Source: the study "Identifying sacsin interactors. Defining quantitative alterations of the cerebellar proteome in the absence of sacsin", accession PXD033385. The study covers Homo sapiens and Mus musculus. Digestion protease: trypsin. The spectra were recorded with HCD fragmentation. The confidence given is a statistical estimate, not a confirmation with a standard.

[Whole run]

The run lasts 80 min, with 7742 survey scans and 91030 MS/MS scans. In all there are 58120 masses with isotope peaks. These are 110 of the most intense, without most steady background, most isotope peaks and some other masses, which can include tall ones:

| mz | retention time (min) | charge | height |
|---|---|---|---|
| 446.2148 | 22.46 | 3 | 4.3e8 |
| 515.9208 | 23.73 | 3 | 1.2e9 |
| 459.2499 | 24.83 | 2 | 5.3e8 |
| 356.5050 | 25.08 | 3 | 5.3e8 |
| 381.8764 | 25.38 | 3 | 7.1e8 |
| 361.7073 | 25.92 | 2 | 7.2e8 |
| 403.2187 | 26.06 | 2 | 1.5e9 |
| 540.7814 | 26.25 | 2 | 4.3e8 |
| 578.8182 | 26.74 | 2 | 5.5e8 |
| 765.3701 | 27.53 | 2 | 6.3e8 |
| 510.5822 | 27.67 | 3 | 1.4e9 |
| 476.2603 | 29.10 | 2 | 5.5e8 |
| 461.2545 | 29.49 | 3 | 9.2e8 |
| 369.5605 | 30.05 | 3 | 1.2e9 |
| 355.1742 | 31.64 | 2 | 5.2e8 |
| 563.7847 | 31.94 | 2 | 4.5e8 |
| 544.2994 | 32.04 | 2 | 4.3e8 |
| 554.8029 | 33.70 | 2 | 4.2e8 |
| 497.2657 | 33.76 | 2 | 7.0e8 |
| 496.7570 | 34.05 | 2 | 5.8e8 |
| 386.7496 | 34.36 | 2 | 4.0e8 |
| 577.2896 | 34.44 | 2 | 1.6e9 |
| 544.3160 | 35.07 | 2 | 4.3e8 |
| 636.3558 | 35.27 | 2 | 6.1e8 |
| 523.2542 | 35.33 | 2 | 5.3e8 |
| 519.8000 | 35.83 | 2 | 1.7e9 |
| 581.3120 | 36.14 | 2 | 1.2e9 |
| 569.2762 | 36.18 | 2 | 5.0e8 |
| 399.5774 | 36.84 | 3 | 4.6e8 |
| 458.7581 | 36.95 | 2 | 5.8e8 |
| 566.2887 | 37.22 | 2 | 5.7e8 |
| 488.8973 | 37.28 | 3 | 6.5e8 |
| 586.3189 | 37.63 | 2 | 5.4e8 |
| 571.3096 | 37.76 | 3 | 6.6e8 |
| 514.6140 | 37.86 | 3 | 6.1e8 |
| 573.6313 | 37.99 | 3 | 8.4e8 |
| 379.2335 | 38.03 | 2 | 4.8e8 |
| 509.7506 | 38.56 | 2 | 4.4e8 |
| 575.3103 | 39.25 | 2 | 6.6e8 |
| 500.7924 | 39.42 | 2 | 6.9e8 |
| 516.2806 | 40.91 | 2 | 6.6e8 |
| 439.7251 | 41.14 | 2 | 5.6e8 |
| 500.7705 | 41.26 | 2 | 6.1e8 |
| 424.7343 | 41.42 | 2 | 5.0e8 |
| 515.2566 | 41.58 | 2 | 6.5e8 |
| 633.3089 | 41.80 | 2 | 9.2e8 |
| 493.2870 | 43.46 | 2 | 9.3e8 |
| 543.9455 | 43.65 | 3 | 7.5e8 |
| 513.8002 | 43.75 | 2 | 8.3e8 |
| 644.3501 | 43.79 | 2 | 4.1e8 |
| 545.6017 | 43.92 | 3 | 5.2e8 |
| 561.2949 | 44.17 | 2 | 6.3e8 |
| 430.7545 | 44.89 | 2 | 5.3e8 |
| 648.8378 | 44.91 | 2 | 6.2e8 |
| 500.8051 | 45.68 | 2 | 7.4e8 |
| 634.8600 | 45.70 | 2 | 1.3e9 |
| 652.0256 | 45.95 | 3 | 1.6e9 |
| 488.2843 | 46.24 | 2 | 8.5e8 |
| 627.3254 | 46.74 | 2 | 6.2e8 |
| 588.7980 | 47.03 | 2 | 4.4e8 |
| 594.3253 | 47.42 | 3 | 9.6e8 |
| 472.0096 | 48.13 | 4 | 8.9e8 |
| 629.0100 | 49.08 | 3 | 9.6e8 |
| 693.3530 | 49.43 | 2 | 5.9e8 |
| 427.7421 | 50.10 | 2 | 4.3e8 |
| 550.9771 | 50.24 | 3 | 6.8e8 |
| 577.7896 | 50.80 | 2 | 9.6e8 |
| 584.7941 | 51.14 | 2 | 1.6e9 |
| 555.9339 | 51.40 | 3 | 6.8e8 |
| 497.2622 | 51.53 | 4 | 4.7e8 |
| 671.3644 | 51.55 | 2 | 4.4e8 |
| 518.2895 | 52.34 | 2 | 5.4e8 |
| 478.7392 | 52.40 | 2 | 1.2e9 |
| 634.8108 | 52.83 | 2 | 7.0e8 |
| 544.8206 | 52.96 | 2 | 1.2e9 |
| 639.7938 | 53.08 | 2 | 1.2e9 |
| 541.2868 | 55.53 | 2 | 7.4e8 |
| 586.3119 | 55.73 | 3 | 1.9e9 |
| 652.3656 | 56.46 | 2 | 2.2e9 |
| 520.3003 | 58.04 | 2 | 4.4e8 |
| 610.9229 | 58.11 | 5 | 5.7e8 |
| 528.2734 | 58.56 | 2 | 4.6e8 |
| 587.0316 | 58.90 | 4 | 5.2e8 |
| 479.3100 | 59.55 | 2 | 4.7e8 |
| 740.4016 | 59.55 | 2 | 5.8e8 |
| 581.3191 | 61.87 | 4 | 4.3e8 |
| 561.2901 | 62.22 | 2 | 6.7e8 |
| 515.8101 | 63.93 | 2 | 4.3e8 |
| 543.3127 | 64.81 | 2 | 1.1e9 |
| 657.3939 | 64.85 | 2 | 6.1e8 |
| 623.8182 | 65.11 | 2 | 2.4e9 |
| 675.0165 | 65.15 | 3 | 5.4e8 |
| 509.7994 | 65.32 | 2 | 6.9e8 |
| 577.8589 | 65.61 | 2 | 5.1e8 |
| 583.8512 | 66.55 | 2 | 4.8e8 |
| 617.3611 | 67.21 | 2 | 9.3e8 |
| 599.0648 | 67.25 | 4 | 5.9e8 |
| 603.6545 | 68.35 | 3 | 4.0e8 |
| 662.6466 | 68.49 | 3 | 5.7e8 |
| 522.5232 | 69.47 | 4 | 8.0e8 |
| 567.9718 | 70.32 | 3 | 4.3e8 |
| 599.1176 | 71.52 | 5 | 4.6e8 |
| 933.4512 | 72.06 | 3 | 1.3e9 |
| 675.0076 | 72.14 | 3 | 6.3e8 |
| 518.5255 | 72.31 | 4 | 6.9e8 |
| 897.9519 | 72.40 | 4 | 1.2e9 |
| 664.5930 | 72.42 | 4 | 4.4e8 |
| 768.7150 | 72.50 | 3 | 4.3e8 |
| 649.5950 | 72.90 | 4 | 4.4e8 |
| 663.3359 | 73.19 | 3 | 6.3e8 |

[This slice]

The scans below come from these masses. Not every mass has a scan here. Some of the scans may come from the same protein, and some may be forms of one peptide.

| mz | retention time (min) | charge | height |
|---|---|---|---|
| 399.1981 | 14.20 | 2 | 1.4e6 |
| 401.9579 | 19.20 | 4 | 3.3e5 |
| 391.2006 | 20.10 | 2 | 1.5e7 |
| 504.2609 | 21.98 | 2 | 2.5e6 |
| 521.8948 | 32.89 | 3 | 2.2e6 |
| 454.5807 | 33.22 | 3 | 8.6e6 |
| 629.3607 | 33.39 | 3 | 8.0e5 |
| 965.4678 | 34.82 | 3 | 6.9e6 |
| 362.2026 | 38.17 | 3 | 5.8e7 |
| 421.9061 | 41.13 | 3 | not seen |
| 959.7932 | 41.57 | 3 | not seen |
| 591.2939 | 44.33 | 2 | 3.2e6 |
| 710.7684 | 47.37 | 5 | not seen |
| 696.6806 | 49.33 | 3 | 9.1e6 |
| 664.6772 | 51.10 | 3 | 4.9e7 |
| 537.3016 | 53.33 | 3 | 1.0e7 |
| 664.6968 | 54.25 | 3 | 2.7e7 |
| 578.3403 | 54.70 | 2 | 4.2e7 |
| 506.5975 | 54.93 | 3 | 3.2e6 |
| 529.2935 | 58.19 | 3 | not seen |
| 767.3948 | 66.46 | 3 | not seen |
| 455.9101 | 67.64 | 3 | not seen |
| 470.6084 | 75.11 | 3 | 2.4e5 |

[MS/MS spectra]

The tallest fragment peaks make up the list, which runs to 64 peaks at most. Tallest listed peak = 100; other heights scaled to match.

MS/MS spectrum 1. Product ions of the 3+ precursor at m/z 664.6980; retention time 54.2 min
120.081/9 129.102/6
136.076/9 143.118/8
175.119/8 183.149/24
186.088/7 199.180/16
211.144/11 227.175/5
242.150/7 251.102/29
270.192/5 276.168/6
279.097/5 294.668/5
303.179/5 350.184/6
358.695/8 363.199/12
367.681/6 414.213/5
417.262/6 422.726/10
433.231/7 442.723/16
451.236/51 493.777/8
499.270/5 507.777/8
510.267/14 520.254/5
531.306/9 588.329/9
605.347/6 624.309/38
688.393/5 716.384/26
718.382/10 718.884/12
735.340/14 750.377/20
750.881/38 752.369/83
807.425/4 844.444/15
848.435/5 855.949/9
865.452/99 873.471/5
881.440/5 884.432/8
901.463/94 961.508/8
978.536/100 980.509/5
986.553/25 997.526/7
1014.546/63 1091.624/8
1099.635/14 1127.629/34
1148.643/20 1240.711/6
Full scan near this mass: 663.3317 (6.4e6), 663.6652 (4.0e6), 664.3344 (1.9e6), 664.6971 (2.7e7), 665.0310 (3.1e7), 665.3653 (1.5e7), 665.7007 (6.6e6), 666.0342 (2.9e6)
Matched peaks: 120.081: immonium F | 175.119: y_1 | 186.088: int(GQ) | 199.180: int(II-28) | 227.175: int(II) | 242.150: int(IQ) | 270.192: b_2 | 276.168: y_2 | 294.668: b_5^2 | 350.184: b_6-17^2 | 358.695: b_6^2 | 363.199: y_3 | 367.681: y_6-18^2 | 414.213: b_7-17^2 | 417.262: b_3 | 422.726: b_7^2 | 433.231: y_7^2 | 442.723: b_8-17^2 | 451.236: b_8^2 | 499.270: b_9-17^2 | 507.777: b_9^2 | 510.267: y_4 | 531.306: b_4 | 588.329: b_5 | 624.309: y_5 | 688.393: a_6 | 716.384: b_6 | 735.340: y_6-17 | 752.369: y_6 | 844.444: b_7 | 848.435: y_7-17 | 865.452: y_7 | 873.471: a_8 | 884.432: b_8-17 | 901.463: b_8 | 961.508: y_8-17 | 978.536: y_8 | 986.553: a_9 | 997.526: b_9-17 | 1014.546: b_9 | 1091.624: y_9 | 1099.635: a_10 | 1127.629: b_10 | 1148.643: y_10 | 1240.711: b_11
Candidate peptides:
  RLFNGQQGIIIQNFSTR (prob. 0.99)

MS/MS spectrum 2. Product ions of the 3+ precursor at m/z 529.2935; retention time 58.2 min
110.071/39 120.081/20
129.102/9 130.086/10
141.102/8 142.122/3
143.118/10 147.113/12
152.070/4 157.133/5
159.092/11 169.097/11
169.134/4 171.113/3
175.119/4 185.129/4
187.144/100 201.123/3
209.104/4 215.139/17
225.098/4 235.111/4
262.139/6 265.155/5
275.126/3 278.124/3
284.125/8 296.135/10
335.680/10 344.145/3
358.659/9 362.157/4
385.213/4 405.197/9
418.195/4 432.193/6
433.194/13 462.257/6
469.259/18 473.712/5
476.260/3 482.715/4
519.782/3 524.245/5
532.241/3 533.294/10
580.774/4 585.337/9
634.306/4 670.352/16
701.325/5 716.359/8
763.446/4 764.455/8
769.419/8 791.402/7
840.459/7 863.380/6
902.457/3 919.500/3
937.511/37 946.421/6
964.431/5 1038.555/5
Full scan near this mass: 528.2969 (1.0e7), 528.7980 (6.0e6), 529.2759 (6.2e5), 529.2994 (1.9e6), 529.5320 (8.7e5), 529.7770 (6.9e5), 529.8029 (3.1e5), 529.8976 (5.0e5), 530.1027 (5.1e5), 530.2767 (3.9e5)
Matched peaks: none
Candidate peptides: none found

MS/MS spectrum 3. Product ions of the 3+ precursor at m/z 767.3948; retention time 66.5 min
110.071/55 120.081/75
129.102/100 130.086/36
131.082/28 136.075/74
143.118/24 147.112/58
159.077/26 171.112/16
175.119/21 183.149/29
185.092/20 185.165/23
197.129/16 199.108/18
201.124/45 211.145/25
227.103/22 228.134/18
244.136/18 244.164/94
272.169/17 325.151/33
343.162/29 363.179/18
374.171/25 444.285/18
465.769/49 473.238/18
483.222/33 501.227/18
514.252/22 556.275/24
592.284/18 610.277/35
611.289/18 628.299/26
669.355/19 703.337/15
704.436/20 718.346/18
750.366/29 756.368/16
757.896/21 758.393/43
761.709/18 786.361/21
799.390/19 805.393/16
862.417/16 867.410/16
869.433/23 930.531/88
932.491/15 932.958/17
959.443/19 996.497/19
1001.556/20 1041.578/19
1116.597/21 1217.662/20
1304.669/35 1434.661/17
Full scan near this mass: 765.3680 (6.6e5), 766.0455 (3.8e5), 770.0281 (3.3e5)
Matched peaks: 120.081: immonium F | 129.102: y_1-18 | 130.086: y_1-17 | 131.082: a_2 | 147.112: y_1 | 159.077: b_2 | 171.112: int(TP-28) | 183.149: int(PL-28) | 185.092: int(PS) | 199.108: int(TP) | 201.124: int(LS) | 211.145: int(PL) | 227.103: int(PE) | 228.134: a_3 | 244.164: y_2 | 325.151: b_4-18 | 343.162: b_4 | 374.171: int(PEF) | 444.285: y_4 | 465.769: y_8^2 | 473.238: a_6 | 483.222: b_6-18 | 501.227: b_6 | 514.252: int(PLSTD) | 704.436: y_6 | 757.896: y_14^2 | 761.709: precursor-17^3 | 786.361: b_9 | 930.531: y_8 | 996.497: b_11 | 1001.556: y_9 | 1116.597: y_10 | 1217.662: y_11 | 1304.669: y_12
Candidate peptides:
  SAPSSAPSTPLSTDAPEFLSIPK (prob. 0.99)

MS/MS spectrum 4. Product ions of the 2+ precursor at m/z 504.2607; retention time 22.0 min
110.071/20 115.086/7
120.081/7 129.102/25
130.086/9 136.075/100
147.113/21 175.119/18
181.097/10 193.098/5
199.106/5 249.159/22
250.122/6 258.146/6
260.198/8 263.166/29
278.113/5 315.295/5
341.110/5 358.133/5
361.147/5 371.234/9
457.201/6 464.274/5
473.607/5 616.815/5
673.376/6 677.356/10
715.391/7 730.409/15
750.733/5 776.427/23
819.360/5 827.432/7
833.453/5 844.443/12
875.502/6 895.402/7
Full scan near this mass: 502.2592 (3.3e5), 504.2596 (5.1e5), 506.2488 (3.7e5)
Matched peaks: 129.102: y_1-18 | 130.086: y_1-17 | 136.075: immonium Y | 147.113: y_1 | 250.122: a_2 | 260.198: y_2 | 278.113: b_2 | 371.234: y_3-18 | 730.409: y_7 | 827.432: y_8-17 | 844.443: y_8
Candidate peptides:
  YNGAVNEIK (prob. 0.99)

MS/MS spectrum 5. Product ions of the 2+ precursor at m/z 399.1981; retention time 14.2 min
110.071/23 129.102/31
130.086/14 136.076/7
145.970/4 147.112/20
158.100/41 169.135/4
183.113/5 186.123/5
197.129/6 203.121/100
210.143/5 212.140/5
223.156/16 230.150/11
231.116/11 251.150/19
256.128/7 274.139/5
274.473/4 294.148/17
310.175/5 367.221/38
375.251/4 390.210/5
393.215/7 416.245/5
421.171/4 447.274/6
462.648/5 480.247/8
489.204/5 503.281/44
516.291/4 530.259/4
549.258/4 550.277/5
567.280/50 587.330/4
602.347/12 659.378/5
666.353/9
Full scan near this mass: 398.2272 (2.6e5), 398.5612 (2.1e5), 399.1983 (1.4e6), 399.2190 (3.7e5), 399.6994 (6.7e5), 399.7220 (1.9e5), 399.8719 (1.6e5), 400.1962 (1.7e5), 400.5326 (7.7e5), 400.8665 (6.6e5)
Matched peaks: 129.102: y_1-18 | 130.086: y_1-17 | 147.112: y_1 | 203.121: a_2 | 230.150: y_2-64 | 231.116: b_2 | 256.128: int(VSS-18) | 274.139: int(VSS) | 294.148: y_2 | 393.215: y_3 | 480.247: y_4 | 503.281: y_5-64 | 567.280: y_5 | 602.347: y_6-64 | 666.353: y_6
Candidate peptides:
  MVSSVM[+15.9949]K (prob. 0.99)

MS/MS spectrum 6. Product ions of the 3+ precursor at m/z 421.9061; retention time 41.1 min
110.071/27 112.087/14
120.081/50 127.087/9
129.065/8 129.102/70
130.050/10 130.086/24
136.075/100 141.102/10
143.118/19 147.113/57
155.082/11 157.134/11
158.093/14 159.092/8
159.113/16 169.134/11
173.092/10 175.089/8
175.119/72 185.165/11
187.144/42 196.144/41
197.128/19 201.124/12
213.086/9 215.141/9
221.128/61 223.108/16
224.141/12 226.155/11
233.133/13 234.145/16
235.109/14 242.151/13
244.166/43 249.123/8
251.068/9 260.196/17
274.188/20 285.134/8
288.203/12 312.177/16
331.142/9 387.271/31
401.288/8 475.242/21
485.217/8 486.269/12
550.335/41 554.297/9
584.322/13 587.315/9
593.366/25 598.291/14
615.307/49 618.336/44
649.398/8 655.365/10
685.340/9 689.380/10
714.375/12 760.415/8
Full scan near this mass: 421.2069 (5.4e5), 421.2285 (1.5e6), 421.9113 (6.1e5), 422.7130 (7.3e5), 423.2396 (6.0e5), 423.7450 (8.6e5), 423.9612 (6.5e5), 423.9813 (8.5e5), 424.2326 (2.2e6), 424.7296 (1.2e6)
Matched peaks: 112.087: immonium R-17 | 136.075: immonium Y | 158.093: y_1-17 | 175.119: y_1 | 274.188: y_2 | 387.271: y_3 | 486.269: b_4 | 550.335: y_4 | 587.315: a_5 | 598.291: b_5-17 | 615.307: b_5 | 649.398: y_5 | 714.375: b_6
Candidate peptides:
  ERSLEVYLVR (prob. 0.99)

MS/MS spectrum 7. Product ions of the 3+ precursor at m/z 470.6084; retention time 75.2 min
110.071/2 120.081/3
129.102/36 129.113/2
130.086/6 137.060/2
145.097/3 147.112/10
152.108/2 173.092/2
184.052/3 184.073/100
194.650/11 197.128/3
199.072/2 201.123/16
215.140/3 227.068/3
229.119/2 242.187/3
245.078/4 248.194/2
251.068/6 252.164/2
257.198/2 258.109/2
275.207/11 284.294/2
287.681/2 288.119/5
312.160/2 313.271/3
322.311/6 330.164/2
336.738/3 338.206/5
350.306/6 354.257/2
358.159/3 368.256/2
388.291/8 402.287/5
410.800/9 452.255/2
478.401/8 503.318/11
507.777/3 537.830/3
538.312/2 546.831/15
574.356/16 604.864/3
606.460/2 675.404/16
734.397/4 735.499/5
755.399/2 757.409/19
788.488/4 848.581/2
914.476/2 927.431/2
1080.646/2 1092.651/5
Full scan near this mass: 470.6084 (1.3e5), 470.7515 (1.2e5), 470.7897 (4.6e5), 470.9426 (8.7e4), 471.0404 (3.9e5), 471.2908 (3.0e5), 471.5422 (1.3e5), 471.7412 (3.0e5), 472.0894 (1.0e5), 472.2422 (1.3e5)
Matched peaks: none
Candidate peptides: unassigned

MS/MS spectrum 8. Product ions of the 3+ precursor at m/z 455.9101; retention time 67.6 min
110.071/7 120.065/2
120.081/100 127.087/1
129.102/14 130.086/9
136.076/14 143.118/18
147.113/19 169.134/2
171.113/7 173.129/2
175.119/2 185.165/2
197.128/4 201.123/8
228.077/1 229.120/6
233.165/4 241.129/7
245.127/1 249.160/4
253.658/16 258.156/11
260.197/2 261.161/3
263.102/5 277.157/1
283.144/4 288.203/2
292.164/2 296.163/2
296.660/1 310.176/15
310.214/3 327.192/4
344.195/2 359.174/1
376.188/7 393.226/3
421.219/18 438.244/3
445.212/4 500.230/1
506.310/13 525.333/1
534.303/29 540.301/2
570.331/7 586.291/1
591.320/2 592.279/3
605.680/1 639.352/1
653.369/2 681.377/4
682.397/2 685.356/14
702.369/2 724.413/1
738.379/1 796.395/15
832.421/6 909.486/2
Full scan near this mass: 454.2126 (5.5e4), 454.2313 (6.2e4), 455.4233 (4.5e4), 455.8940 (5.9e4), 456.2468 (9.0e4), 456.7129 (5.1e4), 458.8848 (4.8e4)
Matched peaks: 120.081: immonium F | 129.102: y_1-18 | 130.086: y_1-17 | 136.076: immonium Y | 147.113: y_1 | 201.123: int(DL-28) | 229.120: int(DL) | 233.165: int(IF-28) | 241.129: b_2-17 | 258.156: b_2 | 261.161: int(IF) | 263.102: int(FD) | 277.157: y_4-17^2 | 292.164: y_2-18 | 310.176: y_2 | 376.188: int(IFD) | 393.226: a_3 | 421.219: b_3 | 506.310: a_4 | 534.303: b_4 | 570.331: y_4 | 681.377: b_5 | 685.356: y_5 | 796.395: b_6 | 832.421: y_6 | 909.486: b_7
Candidate peptides:
  TRYIFDLFYK (prob. 0.99)

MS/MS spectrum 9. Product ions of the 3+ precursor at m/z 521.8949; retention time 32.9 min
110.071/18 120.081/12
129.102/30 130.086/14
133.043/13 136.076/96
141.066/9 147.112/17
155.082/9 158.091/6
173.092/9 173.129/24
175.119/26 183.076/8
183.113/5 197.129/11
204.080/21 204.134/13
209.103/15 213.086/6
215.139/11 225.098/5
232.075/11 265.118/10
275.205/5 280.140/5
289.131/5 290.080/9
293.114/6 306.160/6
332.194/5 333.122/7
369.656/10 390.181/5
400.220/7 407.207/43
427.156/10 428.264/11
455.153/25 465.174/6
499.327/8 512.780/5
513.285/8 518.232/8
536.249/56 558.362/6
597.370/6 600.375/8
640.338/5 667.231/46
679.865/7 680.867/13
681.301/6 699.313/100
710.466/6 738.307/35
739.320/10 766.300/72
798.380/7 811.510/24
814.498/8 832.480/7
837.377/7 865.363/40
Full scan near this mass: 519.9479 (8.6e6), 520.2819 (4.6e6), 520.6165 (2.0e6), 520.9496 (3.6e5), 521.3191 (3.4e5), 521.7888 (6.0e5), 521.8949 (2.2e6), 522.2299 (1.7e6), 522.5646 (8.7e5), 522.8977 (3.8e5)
Matched peaks: 110.071: immonium H | 136.076: immonium Y | 158.091: y_1-17 | 175.119: y_1 | 213.086: int(PD) | 265.118: int(YE-28) | 289.131: y_2-17 | 293.114: int(YE) | 306.160: y_2 | 390.181: y_3-17 | 407.207: y_3 | 427.156: a_4 | 455.153: b_4 | 465.174: int(DDHP) | 536.249: y_4 | 667.231: b_6 | 699.313: y_5 | 738.307: a_7 | 766.300: b_7 | 798.380: y_6 | 837.377: a_8 | 865.363: b_8
Candidate peptides:
  SDDHPDVVYETMR (prob. 0.99)

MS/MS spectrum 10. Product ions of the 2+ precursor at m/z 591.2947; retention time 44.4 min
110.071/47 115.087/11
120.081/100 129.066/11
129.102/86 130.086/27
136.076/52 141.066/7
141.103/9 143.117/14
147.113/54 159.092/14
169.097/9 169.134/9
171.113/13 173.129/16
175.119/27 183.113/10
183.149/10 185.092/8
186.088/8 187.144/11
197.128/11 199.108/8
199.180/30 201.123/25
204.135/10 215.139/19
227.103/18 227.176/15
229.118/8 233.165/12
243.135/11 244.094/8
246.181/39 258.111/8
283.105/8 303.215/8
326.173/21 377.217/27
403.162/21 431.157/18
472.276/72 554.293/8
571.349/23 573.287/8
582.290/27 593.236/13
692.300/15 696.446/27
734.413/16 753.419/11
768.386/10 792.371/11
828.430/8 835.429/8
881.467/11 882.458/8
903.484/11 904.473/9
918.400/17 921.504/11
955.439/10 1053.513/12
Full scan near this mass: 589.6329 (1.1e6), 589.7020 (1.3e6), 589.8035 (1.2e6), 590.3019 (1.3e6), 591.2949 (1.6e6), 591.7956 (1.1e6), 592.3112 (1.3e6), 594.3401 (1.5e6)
Matched peaks: 120.081: immonium F | 129.102: y_1-18 | 130.086: y_1-17 | 136.076: immonium Y | 147.113: y_1 | 169.134: int(VP-28) | 186.088: b_2 | 197.128: int(VP) | 199.108: int(PE-28) | 201.123: int(EV-28) | 227.103: int(PE) | 229.118: int(EV) | 246.181: y_2 | 283.105: b_3-18 | 326.173: int(VPE) | 431.157: b_4-17 | 472.276: y_4 | 571.349: y_5 | 582.290: precursor-18^2 | 593.236: b_5-18 | 692.300: b_6-18 | 734.413: y_6 | 881.467: y_7 | 918.400: b_8-18 | 1053.513: y_9
Candidate peptides:
  QGDFYVPEVK (prob. 0.99)

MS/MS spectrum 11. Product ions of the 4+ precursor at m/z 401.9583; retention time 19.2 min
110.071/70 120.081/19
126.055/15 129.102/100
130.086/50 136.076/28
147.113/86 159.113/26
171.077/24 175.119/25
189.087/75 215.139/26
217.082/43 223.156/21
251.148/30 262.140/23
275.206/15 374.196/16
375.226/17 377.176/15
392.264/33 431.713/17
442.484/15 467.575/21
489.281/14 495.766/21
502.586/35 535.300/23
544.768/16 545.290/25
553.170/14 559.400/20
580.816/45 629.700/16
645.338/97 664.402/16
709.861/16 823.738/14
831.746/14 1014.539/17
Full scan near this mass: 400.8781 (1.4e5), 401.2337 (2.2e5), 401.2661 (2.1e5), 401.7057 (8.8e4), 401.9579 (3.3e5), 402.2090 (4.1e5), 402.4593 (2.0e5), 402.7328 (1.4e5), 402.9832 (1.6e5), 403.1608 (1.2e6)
Matched peaks: 129.102: y_1-18 | 130.086: y_1-17 | 147.113: y_1 | 159.113: a_2 | 262.140: y_2 | 375.226: y_3 | 431.713: y_7^2 | 495.766: y_8^2 | 502.586: y_13^3 | 580.816: y_10^2 | 645.338: y_11^2 | 709.861: y_12^2
Candidate peptides:
  VSEEAVKRDSELDK (prob. 0.99)

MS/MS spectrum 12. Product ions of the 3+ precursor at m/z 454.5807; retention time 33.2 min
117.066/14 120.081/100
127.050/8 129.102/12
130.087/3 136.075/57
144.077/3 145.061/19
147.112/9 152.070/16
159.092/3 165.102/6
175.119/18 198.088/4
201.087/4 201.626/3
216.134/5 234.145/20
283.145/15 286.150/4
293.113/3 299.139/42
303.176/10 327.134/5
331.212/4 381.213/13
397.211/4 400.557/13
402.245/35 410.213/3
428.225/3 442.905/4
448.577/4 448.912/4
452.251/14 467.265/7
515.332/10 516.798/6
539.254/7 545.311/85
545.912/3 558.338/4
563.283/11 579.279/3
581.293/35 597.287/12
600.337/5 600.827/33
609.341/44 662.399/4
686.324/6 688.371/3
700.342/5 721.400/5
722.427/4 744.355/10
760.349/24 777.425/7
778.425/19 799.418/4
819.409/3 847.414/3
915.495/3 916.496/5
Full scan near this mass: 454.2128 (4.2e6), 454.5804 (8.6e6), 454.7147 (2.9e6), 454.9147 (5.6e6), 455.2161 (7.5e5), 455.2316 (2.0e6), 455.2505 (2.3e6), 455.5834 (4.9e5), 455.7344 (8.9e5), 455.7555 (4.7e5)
Matched peaks: 117.066: a_2 | 120.081: immonium F | 127.050: b_2-18 | 145.061: b_2 | 175.119: y_1 | 201.626: y_3^2 | 286.150: y_2-17 | 303.176: y_2 | 402.245: y_3 | 428.225: int(GVRD) | 448.577: precursor-18^3 | 448.912: precursor-18^3 iso1 | 467.265: y_7^2 | 515.332: y_4 | 516.798: y_8^2 | 545.311: y_9^2 | 600.337: y_10-18^2 | 600.827: y_10-17^2 | 609.341: y_10^2 | 662.399: y_5 | 700.342: b_7 | 777.425: y_6 | 916.496: y_7-17
Candidate peptides:
  GSQGVRDFIVQR (prob. 0.99)

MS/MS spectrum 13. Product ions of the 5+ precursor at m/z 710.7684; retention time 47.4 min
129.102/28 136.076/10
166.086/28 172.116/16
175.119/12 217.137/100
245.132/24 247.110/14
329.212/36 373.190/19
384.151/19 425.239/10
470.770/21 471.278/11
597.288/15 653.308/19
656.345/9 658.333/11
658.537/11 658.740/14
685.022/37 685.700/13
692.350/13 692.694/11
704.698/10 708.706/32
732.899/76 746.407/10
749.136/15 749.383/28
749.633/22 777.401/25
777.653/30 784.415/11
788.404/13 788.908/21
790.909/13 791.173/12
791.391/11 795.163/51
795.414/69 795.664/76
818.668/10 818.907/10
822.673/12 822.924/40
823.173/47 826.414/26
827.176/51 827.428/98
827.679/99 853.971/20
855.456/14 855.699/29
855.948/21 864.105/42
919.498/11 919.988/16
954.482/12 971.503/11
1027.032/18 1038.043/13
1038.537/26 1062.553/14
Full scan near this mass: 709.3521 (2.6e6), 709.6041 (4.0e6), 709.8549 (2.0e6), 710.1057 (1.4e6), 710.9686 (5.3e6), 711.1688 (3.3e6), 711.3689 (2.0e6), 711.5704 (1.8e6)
Matched peaks: 175.119: y_1 | 217.137: a_2 | 245.132: b_2 | 329.212: y_5^2 | 373.190: b_3 | 470.770: y_8^2 | 685.022: y_18^3 | 708.706: y_19^3 | 732.899: y_13^2 | 746.407: y_20^3 | 749.383: b_13^2 | 784.415: y_21^3 | 853.971: y_15^2 | 919.498: y_16^2 | 954.482: b_8-17 | 971.503: b_8 | 1027.032: y_18^2 | 1062.553: y_19^2
Candidate peptides:
  MLQALEREPMNLASQMNKPGIQEPADKPTRR (prob. 0.90)

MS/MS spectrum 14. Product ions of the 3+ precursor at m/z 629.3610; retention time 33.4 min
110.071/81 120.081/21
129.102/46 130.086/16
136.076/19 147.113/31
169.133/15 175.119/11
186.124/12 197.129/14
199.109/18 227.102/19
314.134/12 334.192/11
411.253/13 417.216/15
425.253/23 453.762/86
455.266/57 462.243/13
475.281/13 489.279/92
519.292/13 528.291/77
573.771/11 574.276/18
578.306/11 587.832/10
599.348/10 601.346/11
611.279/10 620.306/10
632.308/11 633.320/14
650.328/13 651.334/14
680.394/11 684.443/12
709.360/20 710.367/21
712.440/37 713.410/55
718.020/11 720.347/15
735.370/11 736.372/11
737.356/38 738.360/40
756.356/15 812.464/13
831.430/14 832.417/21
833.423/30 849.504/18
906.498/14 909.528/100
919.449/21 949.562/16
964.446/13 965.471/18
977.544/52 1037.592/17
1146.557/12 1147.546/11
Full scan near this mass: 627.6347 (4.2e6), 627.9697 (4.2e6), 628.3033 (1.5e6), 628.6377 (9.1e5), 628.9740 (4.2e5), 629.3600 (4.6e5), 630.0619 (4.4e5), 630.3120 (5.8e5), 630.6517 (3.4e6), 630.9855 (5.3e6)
Matched peaks: 110.071: immonium H | 175.119: y_1 | 186.124: b_3^2 | 197.129: b_2-18 | 425.253: b_7^2 | 453.762: b_8^2 | 455.266: y_9^2 | 489.279: b_9^2 | 519.292: y_11^2 | 528.291: y_5 | 587.832: y_12^2 | 599.348: b_5 | 684.443: a_6 | 712.440: b_6 | 713.410: y_7 | 812.464: y_8 | 849.504: b_7 | 906.498: b_8 | 909.528: y_9 | 949.562: a_9 | 977.544: b_9 | 1037.592: y_11
Candidate peptides:
  TLRDLIHGAPVGKPAANR (prob. 0.99)

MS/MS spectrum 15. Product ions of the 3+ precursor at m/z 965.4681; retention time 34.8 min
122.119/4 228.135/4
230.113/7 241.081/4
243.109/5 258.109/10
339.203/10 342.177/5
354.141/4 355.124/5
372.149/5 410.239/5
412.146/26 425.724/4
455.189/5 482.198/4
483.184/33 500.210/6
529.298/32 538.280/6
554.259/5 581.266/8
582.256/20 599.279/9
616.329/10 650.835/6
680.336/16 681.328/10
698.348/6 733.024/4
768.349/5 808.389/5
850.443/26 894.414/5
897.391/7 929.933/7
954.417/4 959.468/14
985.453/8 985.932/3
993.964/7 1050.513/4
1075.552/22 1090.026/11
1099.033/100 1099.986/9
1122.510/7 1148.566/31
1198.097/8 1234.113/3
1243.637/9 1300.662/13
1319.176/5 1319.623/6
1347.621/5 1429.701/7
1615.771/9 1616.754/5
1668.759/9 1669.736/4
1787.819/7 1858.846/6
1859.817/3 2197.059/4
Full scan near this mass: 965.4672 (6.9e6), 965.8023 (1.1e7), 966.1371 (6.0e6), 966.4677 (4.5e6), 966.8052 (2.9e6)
Matched peaks: 228.135: int(GAV) | 230.113: a_2 | 241.081: b_2-17 | 243.109: int(NGA) | 258.109: b_2 | 339.203: int(PLQ) | 342.177: int(NGAV) | 354.141: b_3-18 | 355.124: b_3-17 | 372.149: b_3 | 410.239: int(PLQA) | 412.146: b_4-17 | 425.724: y_8^2 | 482.198: b_5-18 | 483.184: b_5-17 | 500.210: b_5 | 529.298: y_5 | 538.280: y_10^2 | 581.266: b_6-18 | 582.256: b_6-17 | 599.279: b_6 | 616.329: y_6 | 650.835: y_13^2 | 680.336: b_7-18 | 698.348: b_7 | 808.389: y_16^2 | 850.443: y_8 | 894.414: y_18^2 | 929.933: y_19^2 | 959.468: precursor-18^3 | 985.453: y_20-17^2 | 993.964: y_20^2 | 1050.513: y_21^2 | 1075.552: y_10 | 1090.026: y_22-18^2 | 1099.033: y_22^2 | 1148.566: y_23^2 | 1198.097: y_24^2 | 1243.637: y_12 | 1300.662: y_13 | 1319.623: b_14-17 | 1429.701: y_14 | 1615.771: y_16 | 1787.819: y_18 | 1858.846: y_19 | 2197.059: y_22
Candidate peptides:
  QENGAVVPLQAGDGEEGPAPQPHSPPSTK (prob. 0.99)

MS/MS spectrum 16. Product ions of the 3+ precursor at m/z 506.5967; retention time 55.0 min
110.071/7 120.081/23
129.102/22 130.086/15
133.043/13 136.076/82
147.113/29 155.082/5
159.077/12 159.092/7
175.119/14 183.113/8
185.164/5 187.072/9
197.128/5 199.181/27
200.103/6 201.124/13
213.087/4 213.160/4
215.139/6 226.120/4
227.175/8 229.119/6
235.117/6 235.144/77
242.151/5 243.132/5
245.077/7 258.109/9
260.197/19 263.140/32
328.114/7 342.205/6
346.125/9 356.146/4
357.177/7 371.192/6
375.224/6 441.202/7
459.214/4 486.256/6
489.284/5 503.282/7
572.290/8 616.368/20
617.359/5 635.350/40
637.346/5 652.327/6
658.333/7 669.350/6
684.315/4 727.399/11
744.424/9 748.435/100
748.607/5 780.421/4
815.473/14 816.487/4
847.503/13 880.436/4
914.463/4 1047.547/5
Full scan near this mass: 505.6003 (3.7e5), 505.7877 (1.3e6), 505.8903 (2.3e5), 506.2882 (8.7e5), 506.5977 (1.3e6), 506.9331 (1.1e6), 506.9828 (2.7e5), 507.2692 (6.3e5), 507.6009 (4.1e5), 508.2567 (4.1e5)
Matched peaks: 129.102: y_1-18 | 130.086: y_1-17 | 147.113: y_1 | 199.181: a_2 | 227.175: b_2 | 260.197: y_2 | 328.114: int(DET-18) | 342.205: b_3 | 346.125: int(DET) | 357.177: int(LQD) | 375.224: y_3 | 486.256: y_4-17 | 503.282: y_4 | 572.290: b_5 | 616.368: y_5 | 727.399: y_6-17 | 744.424: y_6 | 1047.547: y_9
Candidate peptides:
  IIDETMAQLQDLK (prob. 0.90)

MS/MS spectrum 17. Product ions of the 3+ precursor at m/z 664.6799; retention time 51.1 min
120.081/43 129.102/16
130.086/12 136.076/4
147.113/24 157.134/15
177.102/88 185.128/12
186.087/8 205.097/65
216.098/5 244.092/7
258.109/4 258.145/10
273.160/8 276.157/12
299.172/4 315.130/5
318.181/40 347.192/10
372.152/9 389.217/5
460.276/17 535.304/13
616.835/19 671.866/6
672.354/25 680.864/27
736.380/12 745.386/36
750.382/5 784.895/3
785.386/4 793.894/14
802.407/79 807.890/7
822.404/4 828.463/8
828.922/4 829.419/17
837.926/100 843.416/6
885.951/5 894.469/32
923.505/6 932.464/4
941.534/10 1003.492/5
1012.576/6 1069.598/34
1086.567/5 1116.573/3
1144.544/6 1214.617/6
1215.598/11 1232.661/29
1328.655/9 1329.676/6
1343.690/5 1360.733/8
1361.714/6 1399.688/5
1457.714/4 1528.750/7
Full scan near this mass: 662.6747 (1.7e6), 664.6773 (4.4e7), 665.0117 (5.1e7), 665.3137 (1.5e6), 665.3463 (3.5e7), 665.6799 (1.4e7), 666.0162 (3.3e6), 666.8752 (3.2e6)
Matched peaks: 120.081: immonium F | 129.102: y_1-18 | 130.086: y_1-17 | 136.076: immonium Y | 147.113: y_1 | 157.134: int(LA-28) | 177.102: a_2 | 185.128: int(LA) | 186.087: int(AN) | 205.097: b_2 | 216.098: int(NE-28) | 244.092: int(NE) | 258.109: int(EQ) | 258.145: y_2-18 | 276.157: y_2 | 299.172: int(LAN) | 315.130: int(ANE) | 318.181: b_3 | 347.192: y_3 | 372.152: int(NEQ) | 389.217: b_4 | 460.276: y_4 | 535.304: y_10^2 | 616.835: y_11^2 | 672.354: y_6 | 680.864: y_12^2 | 736.380: y_13-18^2 | 745.386: y_13^2 | 793.894: y_14-17^2 | 802.407: y_14^2 | 828.463: y_7 | 828.922: y_15-18^2 | 829.419: y_15-17^2 | 837.926: y_15^2 | 885.951: y_16-17^2 | 894.469: y_16^2 | 941.534: y_8 | 1012.576: y_9 | 1069.598: y_10 | 1232.661: y_11 | 1343.690: y_12-17 | 1360.733: y_12
Candidate peptides:
  GFLANEQYGALRPDLAEK (prob. 0.99)

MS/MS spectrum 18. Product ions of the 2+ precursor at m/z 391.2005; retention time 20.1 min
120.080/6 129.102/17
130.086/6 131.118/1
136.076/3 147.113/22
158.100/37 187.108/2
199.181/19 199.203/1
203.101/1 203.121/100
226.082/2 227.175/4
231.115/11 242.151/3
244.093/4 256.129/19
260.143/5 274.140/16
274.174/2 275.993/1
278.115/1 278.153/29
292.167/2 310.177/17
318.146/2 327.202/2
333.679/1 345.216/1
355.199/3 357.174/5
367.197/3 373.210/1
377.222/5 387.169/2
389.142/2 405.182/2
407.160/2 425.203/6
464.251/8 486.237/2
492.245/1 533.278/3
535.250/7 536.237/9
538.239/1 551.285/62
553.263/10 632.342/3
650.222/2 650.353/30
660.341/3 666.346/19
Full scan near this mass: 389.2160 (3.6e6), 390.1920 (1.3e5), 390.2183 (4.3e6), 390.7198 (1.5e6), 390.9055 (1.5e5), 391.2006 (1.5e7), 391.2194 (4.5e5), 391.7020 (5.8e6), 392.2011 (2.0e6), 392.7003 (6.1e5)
Relative to scan 5, the neutral mass is about 16.00 Da lighter. Shared peaks include that scan's b_2 and y_1. Moved by the same mass: that scan's y_2 to 278.153, y_3 to 377.222, y_4 to 464.251, y_5 to 551.285, y_6 to 650.353.
Matched peaks: 129.102: y_1-18 | 130.086: y_1-17 | 147.113: y_1 | 187.108: int(VS) | 203.121: a_2 | 231.115: b_2 | 256.129: int(VSS-18) | 260.143: y_2-18 | 274.140: int(VSS) | 278.153: y_2 | 318.146: b_3 | 373.210: int(VSSV) | 377.222: y_3 | 387.169: b_4-18 | 405.182: b_4 | 464.251: y_4 | 486.237: b_5-18 | 533.278: y_5-18 | 551.285: y_5 | 632.342: y_6-18 | 650.353: y_6
Candidate peptides:
  MVSSVMK (prob. 0.99)

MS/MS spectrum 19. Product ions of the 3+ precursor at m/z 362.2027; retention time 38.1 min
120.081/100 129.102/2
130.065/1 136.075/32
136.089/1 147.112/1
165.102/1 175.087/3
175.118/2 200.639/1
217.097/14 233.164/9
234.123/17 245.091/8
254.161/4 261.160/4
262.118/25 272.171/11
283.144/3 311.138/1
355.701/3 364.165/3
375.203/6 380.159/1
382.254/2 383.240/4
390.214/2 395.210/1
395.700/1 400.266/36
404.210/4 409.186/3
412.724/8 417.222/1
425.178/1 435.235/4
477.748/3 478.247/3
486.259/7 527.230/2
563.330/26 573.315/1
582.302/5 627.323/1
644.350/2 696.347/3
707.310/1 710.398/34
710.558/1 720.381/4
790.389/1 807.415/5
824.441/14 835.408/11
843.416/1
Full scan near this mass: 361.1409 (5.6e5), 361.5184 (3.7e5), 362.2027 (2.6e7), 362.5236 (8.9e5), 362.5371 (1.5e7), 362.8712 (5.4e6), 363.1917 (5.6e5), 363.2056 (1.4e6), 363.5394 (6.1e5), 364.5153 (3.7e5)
Matched peaks: 120.081: immonium F | 129.102: y_1-18 | 136.075: immonium Y | 147.112: y_1 | 200.639: y_3^2 | 233.164: a_2 | 234.123: int(FN-28) | 254.161: int(PR) | 261.160: b_2 | 262.118: int(FN) | 283.144: int(FY-28) | 311.138: int(FY) | 355.701: y_5^2 | 375.203: b_3 | 382.254: y_3-18 | 383.240: y_3-17 | 400.266: y_3 | 404.210: y_6-17^2 | 409.186: int(FNF) | 412.724: y_6^2 | 417.222: int(YPR) | 477.748: y_7-17^2 | 478.247: y_7-17^2 iso1 | 486.259: y_7^2 | 563.330: y_4 | 710.398: y_5 | 807.415: y_6-17 | 824.441: y_6
Candidate peptides:
  IFNFYPRK (prob. 0.99)

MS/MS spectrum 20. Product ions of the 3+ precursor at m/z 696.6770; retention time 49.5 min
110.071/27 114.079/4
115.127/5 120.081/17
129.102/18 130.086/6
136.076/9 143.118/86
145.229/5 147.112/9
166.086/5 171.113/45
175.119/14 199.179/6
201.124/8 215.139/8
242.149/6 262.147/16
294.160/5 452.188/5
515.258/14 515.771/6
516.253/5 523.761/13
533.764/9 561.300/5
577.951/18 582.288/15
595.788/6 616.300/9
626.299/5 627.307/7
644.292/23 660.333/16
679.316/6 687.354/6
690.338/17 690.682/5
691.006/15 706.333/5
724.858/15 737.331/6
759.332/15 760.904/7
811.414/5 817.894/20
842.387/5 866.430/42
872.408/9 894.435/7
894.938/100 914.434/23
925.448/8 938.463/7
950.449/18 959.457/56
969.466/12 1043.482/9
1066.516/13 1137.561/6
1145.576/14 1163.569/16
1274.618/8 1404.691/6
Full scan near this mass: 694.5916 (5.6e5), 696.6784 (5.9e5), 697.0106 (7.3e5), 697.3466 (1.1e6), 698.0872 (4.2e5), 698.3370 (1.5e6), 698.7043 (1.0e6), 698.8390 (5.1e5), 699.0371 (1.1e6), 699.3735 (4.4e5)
Matched peaks: 143.118: a_2 | 171.113: b_2 | 515.258: y_4 | 533.764: y_9^2 | 582.288: y_10^2 | 626.299: y_5-18 | 644.292: y_5 | 660.333: y_11^2 | 690.682: precursor-18^3 | 691.006: precursor-17^3 | 724.858: y_12^2 | 759.332: y_6 | 817.894: y_13^2 | 866.430: y_14^2 | 872.408: y_7 | 894.938: y_15^2 | 925.448: b_8 | 950.449: y_16-18^2 | 959.457: y_16^2 | 969.466: y_8 | 1066.516: y_9 | 1145.576: y_10-18 | 1163.569: y_10
Candidate peptides:
  GLEGPWERPPPLDEPQRD (prob. 0.99)

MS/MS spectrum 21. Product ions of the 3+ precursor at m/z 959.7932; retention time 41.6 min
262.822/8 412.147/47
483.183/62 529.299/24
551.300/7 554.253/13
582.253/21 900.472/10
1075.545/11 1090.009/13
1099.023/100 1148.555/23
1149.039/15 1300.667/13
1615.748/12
Relative to scan 15, this peptide measures about 17.02 Da lighter. Recurring here: that scan's y_5, y_10, y_13, y_16, y_22^2 and y_23^2. Moved by the same mass: scan 15's b_5 to 483.183, b_6 to 582.253.
Matched peaks: 412.147: b_4 | 483.183: b_5 | 529.299: y_5 | 554.253: a_6 | 582.253: b_6 | 1075.545: y_10 | 1090.009: y_22-18^2 | 1099.023: y_22^2 | 1148.555: y_23^2 | 1300.667: y_13 | 1615.748: y_16
Candidate peptides:
  [-17.0265]-QENGAVVPLQAGDGEEGPAPQPHSPPSTK (prob. 0.90)

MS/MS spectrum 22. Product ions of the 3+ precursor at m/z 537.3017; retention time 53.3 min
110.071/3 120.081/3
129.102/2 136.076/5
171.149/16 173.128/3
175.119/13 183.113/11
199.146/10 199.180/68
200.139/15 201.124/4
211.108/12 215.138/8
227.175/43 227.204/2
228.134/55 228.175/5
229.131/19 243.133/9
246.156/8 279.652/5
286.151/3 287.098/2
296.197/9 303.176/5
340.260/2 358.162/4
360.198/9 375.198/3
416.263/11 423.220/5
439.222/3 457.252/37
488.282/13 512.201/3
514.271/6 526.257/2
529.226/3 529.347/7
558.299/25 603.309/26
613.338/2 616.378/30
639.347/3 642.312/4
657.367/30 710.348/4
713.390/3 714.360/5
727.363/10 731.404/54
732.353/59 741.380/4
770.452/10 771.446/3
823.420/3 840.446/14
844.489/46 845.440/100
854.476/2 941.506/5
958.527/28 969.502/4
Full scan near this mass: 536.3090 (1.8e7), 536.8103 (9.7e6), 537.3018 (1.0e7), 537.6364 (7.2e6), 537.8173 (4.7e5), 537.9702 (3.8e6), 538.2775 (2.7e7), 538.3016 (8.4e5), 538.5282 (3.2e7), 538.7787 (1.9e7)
Matched peaks: 171.149: a_2 | 175.119: y_1 | 199.146: b_2 | 229.131: y_5^2 | 279.652: y_6^2 | 286.151: y_3-17 | 287.098: int(DGN) | 303.176: y_3 | 358.162: int(LED) | 360.198: y_4 | 457.252: y_5 | 558.299: y_6 | 657.367: y_7 | 727.363: b_7 | 770.452: y_8 | 823.420: b_8-17 | 840.446: b_8
Candidate peptides:
  VVLEDGNLLVTPGAGR (prob. 0.98)
Likely co-fragmented peptide: LLIEDLEAR [z=2] - 227.175: b_2 | 246.156: y_2 | 340.260: b_3 | 375.198: y_3 | 488.282: y_4 | 603.309: y_5 | 732.353: y_6 | 845.440: y_7

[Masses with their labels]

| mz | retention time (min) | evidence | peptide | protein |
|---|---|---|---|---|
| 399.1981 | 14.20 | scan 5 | MVSSVM[+15.9949]K | Hpcal1 (or a close relative) |
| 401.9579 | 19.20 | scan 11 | VSEEAVKRDSELDK | Ppm1b |
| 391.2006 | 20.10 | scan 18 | MVSSVMK | Hpcal1 (or a close relative) |
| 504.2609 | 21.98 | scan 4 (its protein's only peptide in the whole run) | YNGAVNEIK | Slmap (rests on one peptide) |
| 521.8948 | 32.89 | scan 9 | SDDHPDVVYETMR | Appl1 |
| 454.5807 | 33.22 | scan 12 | GSQGVRDFIVQR | Ndufa2 |
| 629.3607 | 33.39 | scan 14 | TLRDLIHGAPVGKPAANR | Smc1a |
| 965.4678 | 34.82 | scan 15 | QENGAVVPLQAGDGEEGPAPQPHSPPSTK | Prrt2 |
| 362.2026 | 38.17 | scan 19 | IFNFYPRK | Dpysl4 |
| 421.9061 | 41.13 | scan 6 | ERSLEVYLVR | Usp15 |
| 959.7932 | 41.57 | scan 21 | [-17.0265]-QENGAVVPLQAGDGEEGPAPQPHSPPSTK | Prrt2 |
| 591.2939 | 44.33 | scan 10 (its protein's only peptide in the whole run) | QGDFYVPEVK | Tex264 (rests on one peptide) |
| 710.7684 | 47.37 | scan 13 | MLQALEREPMNLASQMNKPGIQEPADKPTRR | Scai |
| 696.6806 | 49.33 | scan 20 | GLEGPWERPPPLDEPQRD | Ppp1r1b |
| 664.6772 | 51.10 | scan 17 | GFLANEQYGALRPDLAEK | Nt5c |
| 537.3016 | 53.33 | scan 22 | VVLEDGNLLVTPGAGR | Dpysl4 |
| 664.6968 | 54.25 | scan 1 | RLFNGQQGIIIQNFSTR | Negr1 |
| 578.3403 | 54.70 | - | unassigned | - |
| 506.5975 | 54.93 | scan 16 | IIDETMAQLQDLK | Smc1a |
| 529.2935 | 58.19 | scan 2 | unassigned | - |
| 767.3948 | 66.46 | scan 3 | SAPSSAPSTPLSTDAPEFLSIPK | Pitpnc1 |
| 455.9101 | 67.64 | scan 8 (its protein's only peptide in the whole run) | TRYIFDLFYK | Bud31 (rests on one peptide) |
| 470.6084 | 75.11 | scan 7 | unassigned | - |

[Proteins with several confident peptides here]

- Scans 14 and 16: 2 peptides of Structural maintenance of chromosomes protein 1A (Smc1a, Q9CU62). These scans cover residues 60-77 and 862-874 of its 1233 residues.
- Scans 19 and 22: 2 peptides of Dihydropyrimidinase-related protein 4 (Dpysl4, O35098). These scans cover residues 391-398 and 452-467 of its 572 residues.